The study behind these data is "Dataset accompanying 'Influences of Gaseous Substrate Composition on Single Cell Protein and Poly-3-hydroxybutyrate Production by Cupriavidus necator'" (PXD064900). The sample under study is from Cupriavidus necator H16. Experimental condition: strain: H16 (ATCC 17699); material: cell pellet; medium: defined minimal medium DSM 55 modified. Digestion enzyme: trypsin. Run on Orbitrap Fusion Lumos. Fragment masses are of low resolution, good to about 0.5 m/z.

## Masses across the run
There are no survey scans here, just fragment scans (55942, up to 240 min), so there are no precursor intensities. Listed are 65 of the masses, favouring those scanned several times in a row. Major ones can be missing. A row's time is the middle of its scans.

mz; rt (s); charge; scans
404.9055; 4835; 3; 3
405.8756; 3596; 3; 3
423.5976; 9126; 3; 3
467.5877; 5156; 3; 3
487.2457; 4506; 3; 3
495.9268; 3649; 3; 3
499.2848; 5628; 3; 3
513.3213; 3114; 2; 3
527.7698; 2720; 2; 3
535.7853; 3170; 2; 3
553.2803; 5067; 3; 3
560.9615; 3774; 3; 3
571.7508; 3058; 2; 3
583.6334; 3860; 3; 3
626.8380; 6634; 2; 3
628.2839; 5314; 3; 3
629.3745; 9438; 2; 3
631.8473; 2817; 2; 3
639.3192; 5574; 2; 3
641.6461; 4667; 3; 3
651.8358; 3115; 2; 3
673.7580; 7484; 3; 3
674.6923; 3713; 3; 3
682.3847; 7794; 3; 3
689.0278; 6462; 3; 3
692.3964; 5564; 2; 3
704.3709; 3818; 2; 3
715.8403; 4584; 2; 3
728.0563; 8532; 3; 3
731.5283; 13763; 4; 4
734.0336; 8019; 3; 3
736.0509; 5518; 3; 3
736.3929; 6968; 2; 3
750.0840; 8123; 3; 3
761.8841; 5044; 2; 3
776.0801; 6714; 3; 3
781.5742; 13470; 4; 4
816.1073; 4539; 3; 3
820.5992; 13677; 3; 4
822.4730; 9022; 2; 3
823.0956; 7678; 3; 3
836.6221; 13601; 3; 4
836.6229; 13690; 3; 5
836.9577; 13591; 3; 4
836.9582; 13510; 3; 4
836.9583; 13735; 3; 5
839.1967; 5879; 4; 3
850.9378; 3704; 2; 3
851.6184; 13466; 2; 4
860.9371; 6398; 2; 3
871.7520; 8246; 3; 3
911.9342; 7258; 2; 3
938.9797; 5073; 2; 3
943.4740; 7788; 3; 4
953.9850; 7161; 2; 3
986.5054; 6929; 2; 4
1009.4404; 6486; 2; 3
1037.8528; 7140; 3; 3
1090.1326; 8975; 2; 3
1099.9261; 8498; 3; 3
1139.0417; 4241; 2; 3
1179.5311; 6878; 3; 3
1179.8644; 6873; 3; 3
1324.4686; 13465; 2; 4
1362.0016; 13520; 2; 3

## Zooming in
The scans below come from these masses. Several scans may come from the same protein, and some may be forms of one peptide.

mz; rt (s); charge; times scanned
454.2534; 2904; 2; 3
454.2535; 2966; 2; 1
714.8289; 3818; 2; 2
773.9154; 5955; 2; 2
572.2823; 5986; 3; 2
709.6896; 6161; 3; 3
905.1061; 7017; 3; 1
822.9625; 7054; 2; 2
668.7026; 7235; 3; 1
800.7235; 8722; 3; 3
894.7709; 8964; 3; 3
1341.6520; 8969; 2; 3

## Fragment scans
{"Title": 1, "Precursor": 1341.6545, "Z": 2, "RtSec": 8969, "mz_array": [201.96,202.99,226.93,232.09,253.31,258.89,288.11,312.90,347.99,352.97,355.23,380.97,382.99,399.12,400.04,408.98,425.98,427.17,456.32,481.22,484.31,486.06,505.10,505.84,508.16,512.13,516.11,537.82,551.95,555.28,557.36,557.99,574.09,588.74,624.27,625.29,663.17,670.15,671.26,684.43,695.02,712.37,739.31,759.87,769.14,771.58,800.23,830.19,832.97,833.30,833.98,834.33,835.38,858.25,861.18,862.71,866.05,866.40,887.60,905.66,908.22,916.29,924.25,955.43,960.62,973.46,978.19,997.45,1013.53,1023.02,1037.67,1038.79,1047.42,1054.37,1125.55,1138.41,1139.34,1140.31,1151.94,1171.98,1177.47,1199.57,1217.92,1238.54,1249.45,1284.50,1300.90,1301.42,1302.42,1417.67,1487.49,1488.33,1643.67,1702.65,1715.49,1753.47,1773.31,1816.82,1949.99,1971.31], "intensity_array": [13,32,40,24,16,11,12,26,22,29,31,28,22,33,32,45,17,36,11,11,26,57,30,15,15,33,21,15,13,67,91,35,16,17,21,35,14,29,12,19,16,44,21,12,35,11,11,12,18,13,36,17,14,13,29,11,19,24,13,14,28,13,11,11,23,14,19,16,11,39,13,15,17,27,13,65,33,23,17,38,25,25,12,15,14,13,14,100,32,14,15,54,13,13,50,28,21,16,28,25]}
Leading candidate: LLADSGLPVTEVADYTGFPEM[Oxidation]LDGR
Estimated probability: 0.99
From: Bifunctional purine biosynthesis protein PurH (purH, Q0KEC0)
Annotated peaks: 226.93 = b2 | 232.09 = y2 | 557.36 = b6 | 670.15 = b7 | 671.26 = b7 M+1 | 739.31 = a8 | 833.30 = y7 | 858.25 = y15++ | 866.40 = b9 | 1138.41 = y10 | 1139.34 = y10 M+1 | 1177.47 = b12-H2O | 1284.50 = y11-NH3 | 1301.42 = y11 | 1302.42 = y11 M+1 | 1487.49 = y13 | 1702.65 = b17 | 1715.49 = y15 | 1816.82 = y16

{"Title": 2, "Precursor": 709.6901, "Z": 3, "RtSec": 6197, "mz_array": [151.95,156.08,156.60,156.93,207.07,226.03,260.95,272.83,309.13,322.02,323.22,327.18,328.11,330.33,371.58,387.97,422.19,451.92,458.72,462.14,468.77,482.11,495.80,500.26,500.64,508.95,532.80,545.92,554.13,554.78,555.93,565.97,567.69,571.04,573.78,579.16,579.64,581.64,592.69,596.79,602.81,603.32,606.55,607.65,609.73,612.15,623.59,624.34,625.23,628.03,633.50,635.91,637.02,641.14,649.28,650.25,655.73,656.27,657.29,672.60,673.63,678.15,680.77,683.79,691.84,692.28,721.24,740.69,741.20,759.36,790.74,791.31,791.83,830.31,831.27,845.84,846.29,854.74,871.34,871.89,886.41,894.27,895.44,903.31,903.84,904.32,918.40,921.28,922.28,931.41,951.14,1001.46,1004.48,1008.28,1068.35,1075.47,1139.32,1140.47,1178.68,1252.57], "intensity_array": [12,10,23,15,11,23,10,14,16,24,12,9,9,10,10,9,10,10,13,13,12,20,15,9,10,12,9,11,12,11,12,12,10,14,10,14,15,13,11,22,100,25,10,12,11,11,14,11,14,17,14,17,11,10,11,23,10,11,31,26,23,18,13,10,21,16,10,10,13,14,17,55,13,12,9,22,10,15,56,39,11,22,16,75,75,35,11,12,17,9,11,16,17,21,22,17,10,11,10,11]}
Leading candidate: SAYPQTLNLAFDKVQEM[Oxidation]R
Estimated probability: 0.99
From: Bifunctional purine biosynthesis protein PurH (purH, Q0KEC0)
Annotated peaks: 322.02 = y2 or b3 | 579.16 = y4 | 602.81 = y15+++ | 657.29 = y16+++ | 678.15 = y5 | 683.79 = y11++ | 791.31 = y13++ | 854.74 = y14++ | 903.31 = y15++ or b16++ | 921.28 = y7 | 1068.35 = y8 | 1139.32 = y9 | 1252.57 = y10

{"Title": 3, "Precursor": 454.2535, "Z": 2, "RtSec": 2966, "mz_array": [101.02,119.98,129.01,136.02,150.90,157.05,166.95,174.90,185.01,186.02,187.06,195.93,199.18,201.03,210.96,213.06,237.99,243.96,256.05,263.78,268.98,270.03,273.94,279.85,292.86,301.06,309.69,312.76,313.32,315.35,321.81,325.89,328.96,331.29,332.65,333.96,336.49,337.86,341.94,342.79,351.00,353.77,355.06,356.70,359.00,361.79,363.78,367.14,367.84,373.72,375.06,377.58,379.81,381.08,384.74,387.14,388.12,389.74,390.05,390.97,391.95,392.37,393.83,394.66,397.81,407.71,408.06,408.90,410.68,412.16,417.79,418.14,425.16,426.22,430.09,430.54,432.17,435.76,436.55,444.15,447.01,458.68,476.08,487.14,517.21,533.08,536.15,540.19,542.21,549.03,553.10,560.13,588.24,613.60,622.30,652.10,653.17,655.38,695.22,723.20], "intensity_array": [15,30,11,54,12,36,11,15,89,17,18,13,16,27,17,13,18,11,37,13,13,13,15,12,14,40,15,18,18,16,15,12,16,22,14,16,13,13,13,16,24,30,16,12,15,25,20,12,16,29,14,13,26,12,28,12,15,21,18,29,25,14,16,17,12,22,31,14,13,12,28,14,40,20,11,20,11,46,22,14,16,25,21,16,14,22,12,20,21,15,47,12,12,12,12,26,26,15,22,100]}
Leading candidate: ALAVQSYR
Estimated probability: 0.80
Other candidates: anything else (0.20)
From: D-alanine--D-alanine ligase (ddl, Q0K6M6), if the peptide is right
Annotated peaks: 136.02 = Y immonium | 157.05 = a2 | 166.95 = b2-H2O | 174.90 = y1 | 185.01 = b2 | 237.99 = b3-H2O | 256.05 = b3 | 355.06 = b4 | 408.06 = y3-NH3 | 425.16 = y3 | 553.10 = y4 | 723.20 = y6

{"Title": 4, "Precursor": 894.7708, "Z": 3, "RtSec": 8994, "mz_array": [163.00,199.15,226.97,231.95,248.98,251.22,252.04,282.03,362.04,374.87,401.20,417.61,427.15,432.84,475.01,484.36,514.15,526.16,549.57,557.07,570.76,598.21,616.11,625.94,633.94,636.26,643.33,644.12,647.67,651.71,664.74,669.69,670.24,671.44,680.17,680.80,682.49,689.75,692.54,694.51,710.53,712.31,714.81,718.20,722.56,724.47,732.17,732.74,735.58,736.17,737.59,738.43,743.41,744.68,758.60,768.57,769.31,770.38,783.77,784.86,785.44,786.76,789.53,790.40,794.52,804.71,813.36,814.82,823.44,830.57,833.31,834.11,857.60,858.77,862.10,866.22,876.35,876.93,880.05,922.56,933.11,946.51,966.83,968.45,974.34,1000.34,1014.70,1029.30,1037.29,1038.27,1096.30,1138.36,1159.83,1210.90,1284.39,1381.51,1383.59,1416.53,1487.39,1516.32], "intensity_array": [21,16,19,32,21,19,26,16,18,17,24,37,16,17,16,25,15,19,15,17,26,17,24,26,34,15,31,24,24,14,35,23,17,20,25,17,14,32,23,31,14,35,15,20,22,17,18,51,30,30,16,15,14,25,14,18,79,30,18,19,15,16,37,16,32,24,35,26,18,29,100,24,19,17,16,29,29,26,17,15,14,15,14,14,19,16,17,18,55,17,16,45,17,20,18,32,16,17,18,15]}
Same neutral mass as scan 1, in a different charge state and at about the same time. The peaks in common include scan 1's b2, b6, b7, y2, y7 and y10.
Leading candidate: LLADSGLPVTEVADYTGFPEM[Oxidation]LDGR
Estimated probability: 0.99
From: Bifunctional purine biosynthesis protein PurH (purH, Q0KEC0)
Annotated peaks: 226.97 = b2 | 231.95 = y2 | 557.07 = b6 | 598.21 = b12++ | 633.94 = b13++ | 670.24 = b7 | 718.20 = y6-H2O | 736.17 = y6 | 744.68 = y13++ | 823.44 = b16++ | 833.31 = y7 | 974.34 = b19++ | 1029.30 = b20-H2O++ | 1037.29 = y9 | 1038.27 = y9 M+1 | 1138.36 = y10 | 1284.39 = y11-NH3 | 1381.51 = b14 | 1416.53 = y12

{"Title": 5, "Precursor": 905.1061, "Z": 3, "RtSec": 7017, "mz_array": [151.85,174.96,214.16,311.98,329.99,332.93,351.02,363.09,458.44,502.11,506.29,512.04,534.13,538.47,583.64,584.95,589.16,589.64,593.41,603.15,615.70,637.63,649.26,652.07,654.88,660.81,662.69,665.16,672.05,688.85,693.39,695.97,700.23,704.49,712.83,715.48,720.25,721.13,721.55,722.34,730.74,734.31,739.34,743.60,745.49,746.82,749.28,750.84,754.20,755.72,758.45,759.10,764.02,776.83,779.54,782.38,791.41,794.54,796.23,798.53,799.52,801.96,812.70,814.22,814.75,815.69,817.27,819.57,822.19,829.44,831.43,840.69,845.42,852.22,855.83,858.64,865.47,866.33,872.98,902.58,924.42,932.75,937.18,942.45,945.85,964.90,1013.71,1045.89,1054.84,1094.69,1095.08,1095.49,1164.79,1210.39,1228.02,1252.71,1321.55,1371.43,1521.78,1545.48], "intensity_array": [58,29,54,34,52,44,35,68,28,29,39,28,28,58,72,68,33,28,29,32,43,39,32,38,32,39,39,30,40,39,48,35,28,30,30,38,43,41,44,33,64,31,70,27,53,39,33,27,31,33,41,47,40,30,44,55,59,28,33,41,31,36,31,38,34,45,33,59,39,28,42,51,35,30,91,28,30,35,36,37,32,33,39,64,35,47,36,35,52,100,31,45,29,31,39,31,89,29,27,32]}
Leading candidate: unidentified

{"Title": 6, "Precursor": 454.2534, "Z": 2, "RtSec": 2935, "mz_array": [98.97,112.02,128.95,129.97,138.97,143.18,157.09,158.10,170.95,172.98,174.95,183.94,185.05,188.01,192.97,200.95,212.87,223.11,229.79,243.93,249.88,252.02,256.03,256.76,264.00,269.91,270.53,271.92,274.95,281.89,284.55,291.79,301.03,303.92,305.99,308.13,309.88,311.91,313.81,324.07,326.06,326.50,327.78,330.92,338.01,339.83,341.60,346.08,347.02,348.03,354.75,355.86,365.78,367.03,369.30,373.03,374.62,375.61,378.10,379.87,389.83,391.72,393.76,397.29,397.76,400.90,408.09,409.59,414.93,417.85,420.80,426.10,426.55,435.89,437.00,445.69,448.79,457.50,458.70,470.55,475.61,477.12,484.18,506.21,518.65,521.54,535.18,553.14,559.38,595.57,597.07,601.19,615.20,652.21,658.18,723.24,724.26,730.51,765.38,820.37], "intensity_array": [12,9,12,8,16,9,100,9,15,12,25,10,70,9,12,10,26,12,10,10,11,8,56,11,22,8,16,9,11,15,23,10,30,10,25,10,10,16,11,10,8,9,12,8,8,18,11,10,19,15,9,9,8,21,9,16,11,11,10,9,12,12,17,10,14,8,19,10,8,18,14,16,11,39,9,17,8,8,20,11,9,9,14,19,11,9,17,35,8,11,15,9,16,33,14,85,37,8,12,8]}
Leading candidate: ALAVQSYR
Estimated probability: 0.55
Other candidates: anything else (0.45)
From: D-alanine--D-alanine ligase (ddl, Q0K6M6), if the peptide is right
Annotated peaks: 157.09 = a2 | 174.95 = y1 | 185.05 = b2 | 256.03 = b3 | 338.01 = y2 | 408.09 = y3-NH3 | 535.18 = y4-H2O | 553.14 = y4 | 652.21 = y5 | 723.24 = y6 | 724.26 = y6 M+1

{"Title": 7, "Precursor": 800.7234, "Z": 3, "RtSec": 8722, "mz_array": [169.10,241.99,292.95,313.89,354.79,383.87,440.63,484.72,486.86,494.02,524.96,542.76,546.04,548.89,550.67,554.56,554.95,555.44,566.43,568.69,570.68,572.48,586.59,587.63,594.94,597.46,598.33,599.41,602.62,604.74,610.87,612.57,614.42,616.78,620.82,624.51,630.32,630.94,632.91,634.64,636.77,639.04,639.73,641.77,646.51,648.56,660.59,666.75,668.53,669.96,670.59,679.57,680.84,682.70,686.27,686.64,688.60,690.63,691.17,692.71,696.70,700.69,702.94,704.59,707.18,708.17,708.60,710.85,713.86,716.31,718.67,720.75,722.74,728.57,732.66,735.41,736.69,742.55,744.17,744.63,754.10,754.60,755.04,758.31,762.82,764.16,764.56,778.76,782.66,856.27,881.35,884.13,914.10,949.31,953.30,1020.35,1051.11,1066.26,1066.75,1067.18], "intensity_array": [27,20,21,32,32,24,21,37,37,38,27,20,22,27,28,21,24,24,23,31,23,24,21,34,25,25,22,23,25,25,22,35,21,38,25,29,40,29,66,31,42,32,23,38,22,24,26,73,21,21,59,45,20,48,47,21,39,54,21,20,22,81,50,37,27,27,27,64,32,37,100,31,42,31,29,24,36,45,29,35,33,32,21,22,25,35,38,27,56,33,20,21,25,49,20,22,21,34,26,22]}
Leading candidate: none found

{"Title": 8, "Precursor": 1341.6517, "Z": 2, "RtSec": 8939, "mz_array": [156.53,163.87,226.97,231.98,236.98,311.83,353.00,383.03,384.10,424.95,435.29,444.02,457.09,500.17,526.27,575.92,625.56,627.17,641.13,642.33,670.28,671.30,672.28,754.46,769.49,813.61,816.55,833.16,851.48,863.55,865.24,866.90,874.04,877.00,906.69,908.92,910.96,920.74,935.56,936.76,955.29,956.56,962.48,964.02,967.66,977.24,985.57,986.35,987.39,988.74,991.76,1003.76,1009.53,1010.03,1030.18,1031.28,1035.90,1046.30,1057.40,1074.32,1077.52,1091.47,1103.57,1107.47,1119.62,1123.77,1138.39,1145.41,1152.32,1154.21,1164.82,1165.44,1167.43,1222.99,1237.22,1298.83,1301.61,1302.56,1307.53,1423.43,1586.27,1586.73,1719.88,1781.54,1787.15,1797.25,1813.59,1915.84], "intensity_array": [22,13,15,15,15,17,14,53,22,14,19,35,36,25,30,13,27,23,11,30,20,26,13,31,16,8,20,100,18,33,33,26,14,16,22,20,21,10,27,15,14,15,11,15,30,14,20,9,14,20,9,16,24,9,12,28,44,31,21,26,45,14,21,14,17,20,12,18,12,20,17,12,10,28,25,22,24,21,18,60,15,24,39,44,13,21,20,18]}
The same neutral mass as scan 4, in a different charge state. The peaks in common include scan 4's b2, b7, y2, y7 and y10.
Leading candidate: LLADSGLPVTEVADYTGFPEM[Oxidation]LDGR
Estimated probability: 0.90
From: Bifunctional purine biosynthesis protein PurH (purH, Q0KEC0)
Annotated peaks: 226.97 = b2 | 231.98 = y2 | 500.17 = b5 | 642.33 = a7 | 670.28 = b7 | 833.16 = y7 | 908.92 = y16++ | 962.48 = y8-H2O | 967.66 = b10 | 1138.39 = y10 | 1301.61 = y11 | 1302.56 = y11 M+1 | 1586.73 = y14 | 1915.84 = y17

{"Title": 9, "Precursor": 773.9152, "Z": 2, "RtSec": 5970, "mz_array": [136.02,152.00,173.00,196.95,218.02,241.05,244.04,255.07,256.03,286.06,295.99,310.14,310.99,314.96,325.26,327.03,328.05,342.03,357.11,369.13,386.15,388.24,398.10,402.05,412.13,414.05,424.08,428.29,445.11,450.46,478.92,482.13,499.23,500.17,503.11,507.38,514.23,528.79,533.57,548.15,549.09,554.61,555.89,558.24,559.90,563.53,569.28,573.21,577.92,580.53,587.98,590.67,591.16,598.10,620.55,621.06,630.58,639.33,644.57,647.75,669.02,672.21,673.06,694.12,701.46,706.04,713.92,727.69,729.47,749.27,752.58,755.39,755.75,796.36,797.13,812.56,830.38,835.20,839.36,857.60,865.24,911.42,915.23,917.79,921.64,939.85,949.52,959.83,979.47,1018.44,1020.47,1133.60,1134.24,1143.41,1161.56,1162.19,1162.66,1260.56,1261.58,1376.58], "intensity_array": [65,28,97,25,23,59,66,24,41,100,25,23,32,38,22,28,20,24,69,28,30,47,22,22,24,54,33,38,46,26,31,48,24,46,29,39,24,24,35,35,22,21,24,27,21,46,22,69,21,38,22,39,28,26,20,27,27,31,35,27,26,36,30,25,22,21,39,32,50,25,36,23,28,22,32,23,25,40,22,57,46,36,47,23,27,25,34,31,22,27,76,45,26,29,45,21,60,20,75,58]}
Leading candidate: AVDGALANYVQLQGK
Estimated probability: 0.99
From: Bifunctional purine biosynthesis protein PurH (purH, Q0KEC0)
Annotated peaks: 136.02 = Y immonium | 286.06 = b3 | 386.15 = a5 | 414.05 = b5 | 445.11 = y4 | 499.23 = a6 | 573.21 = y5 | 598.10 = b7 | 672.21 = y6 | 835.20 = y7 | 949.52 = y8 | 1020.47 = y9 | 1133.60 = y10 | 1261.58 = y12 | 1376.58 = y13

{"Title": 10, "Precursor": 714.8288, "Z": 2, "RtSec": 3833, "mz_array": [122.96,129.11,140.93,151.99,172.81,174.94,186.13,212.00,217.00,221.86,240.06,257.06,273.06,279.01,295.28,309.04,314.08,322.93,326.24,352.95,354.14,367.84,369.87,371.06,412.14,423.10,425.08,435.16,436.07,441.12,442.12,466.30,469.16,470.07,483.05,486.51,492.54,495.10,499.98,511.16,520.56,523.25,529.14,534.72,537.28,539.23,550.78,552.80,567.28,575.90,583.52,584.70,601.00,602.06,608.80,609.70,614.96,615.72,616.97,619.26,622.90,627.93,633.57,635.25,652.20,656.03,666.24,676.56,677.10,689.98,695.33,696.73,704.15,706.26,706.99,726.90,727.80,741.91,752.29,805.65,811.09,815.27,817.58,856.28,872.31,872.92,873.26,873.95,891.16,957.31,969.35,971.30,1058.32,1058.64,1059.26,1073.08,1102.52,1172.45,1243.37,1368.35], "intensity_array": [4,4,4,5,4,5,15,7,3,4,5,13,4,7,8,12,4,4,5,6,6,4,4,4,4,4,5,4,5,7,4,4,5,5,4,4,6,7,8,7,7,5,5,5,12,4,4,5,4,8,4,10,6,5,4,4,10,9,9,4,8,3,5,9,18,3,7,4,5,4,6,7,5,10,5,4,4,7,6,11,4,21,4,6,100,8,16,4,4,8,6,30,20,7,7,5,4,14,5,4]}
Leading candidate: ANANSVGYDTNFR
Estimated probability: 0.99
From: Bifunctional purine biosynthesis protein PurH (purH, Q0KEC0)
Annotated peaks: 186.13 = b2 | 240.06 = b3-NH3 | 257.06 = b3 | 371.06 = b4 | 436.07 = y3 | 441.12 = b5-NH3 | 537.28 = y4 | 539.23 = b6-H2O | 635.25 = y5-NH3 | 652.20 = y5 | 815.27 = y6 | 872.31 = y7 | 971.30 = y8 | 1058.32 = y9 | 1172.45 = y10

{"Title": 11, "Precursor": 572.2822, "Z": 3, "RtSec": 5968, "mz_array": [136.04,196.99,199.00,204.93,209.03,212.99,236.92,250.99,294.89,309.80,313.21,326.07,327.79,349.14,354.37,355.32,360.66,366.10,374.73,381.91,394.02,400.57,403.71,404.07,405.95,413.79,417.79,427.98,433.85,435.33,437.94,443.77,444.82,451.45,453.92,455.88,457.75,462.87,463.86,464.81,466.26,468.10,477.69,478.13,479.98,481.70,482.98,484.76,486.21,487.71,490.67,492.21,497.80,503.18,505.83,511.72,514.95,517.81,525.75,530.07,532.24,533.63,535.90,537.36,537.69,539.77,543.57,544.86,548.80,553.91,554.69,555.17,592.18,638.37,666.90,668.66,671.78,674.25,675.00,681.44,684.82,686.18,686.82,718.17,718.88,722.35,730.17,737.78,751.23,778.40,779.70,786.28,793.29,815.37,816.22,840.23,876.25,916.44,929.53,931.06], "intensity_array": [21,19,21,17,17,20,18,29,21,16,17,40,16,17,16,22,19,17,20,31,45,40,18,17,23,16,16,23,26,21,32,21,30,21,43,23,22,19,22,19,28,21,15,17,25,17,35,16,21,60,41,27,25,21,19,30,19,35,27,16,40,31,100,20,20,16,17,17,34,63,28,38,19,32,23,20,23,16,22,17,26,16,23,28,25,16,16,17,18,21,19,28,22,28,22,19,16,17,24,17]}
Leading candidate: none found

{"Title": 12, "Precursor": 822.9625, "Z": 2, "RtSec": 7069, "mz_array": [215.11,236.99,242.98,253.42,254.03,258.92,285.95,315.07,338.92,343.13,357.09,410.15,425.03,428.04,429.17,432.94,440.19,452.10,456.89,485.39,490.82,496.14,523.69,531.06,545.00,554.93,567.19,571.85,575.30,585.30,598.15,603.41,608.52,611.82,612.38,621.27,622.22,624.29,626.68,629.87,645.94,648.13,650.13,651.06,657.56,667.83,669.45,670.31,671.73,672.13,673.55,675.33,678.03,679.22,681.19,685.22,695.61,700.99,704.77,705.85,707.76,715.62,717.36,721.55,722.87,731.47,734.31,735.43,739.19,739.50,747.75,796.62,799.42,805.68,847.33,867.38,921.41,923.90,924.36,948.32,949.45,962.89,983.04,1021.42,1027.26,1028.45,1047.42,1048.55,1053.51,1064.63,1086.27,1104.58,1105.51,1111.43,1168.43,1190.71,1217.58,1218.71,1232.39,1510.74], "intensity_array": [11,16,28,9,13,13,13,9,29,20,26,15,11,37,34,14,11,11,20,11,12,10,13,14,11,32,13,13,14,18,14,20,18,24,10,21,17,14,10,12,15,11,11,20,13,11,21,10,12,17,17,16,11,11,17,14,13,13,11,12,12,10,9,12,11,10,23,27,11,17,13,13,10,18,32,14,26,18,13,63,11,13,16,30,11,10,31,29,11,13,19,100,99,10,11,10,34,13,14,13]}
Leading candidate: ELNALGVTLLSTGGTAK
Estimated probability: 0.99
From: Bifunctional purine biosynthesis protein PurH (purH, Q0KEC0)
Annotated peaks: 215.11 = a2 | 242.98 = b2 | 357.09 = b3 | 410.15 = b4-H2O | 428.04 = b4 | 598.15 = b6 | 621.27 = y7 | 679.22 = b7-H2O | 734.31 = y8 | 847.33 = y9 | 948.32 = y10 | 949.45 = y10 M+1 | 1047.42 = y11 | 1104.58 = y12 | 1111.43 = b11 | 1217.58 = y13 | 1218.71 = y13 M+1

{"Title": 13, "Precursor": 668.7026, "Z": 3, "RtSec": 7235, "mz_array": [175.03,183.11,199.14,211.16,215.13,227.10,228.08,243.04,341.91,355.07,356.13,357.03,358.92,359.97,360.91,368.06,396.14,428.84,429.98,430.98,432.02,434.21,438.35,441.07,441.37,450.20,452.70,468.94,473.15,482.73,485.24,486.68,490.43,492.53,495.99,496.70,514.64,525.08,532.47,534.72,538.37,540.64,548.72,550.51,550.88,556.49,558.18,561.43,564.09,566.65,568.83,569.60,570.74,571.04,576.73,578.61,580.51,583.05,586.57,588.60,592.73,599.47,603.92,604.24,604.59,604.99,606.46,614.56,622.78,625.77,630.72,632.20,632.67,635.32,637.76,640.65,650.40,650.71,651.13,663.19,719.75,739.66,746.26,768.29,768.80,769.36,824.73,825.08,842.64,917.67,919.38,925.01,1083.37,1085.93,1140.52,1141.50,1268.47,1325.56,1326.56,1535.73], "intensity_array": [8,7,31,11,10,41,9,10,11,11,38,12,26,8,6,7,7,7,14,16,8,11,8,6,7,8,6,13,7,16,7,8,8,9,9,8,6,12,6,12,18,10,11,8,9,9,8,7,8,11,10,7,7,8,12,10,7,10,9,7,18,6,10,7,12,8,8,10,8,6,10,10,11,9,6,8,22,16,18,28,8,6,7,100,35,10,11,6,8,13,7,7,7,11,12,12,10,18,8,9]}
Leading candidate: LLEIPLGQGINQYDFKR
Estimated probability: 0.99
From: Bifunctional purine biosynthesis protein PurH (purH, Q0KEC0)
Annotated peaks: 175.03 = y1 | 199.14 = a2 | 227.10 = b2 | 356.13 = b3 | 357.03 = b3 M+1 | 428.84 = y6++ | 450.20 = y3 | 550.51 = y14+++ | 625.77 = y10-H2O++ | 635.32 = y10++ | 719.75 = y12++ | 768.29 = y13++ | 824.73 = y14++ | 1083.37 = y8 | 1140.52 = y9 | 1268.47 = y10 | 1325.56 = y11 | 1326.56 = y11 M+1 | 1535.73 = y13

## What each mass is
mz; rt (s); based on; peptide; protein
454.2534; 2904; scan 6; ALAVQSYR (uncertain); ddl, if the peptide is right
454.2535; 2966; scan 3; ALAVQSYR (uncertain); ddl, if the peptide is right
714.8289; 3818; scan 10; ANANSVGYDTNFR; purH
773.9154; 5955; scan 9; AVDGALANYVQLQGK; purH
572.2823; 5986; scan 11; unlabelled; -
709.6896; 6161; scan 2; SAYPQTLNLAFDKVQEM[Oxidation]R; purH
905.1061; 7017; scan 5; unlabelled; -
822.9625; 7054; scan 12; ELNALGVTLLSTGGTAK; purH
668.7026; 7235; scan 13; LLEIPLGQGINQYDFKR; purH
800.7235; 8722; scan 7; unlabelled; -
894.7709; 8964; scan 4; LLADSGLPVTEVADYTGFPEM[Oxidation]LDGR; purH
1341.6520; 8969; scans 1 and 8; LLADSGLPVTEVADYTGFPEM[Oxidation]LDGR; purH

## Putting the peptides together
- Scans 1, 2, 4, 8, 9, 10, 12 and 13: 6 peptides of Bifunctional purine biosynthesis protein PurH (purH, Q0KEC0). These scans cover residues 21-62, 159-171, 204-221, 238-252 and 360-376 of its 524 residues.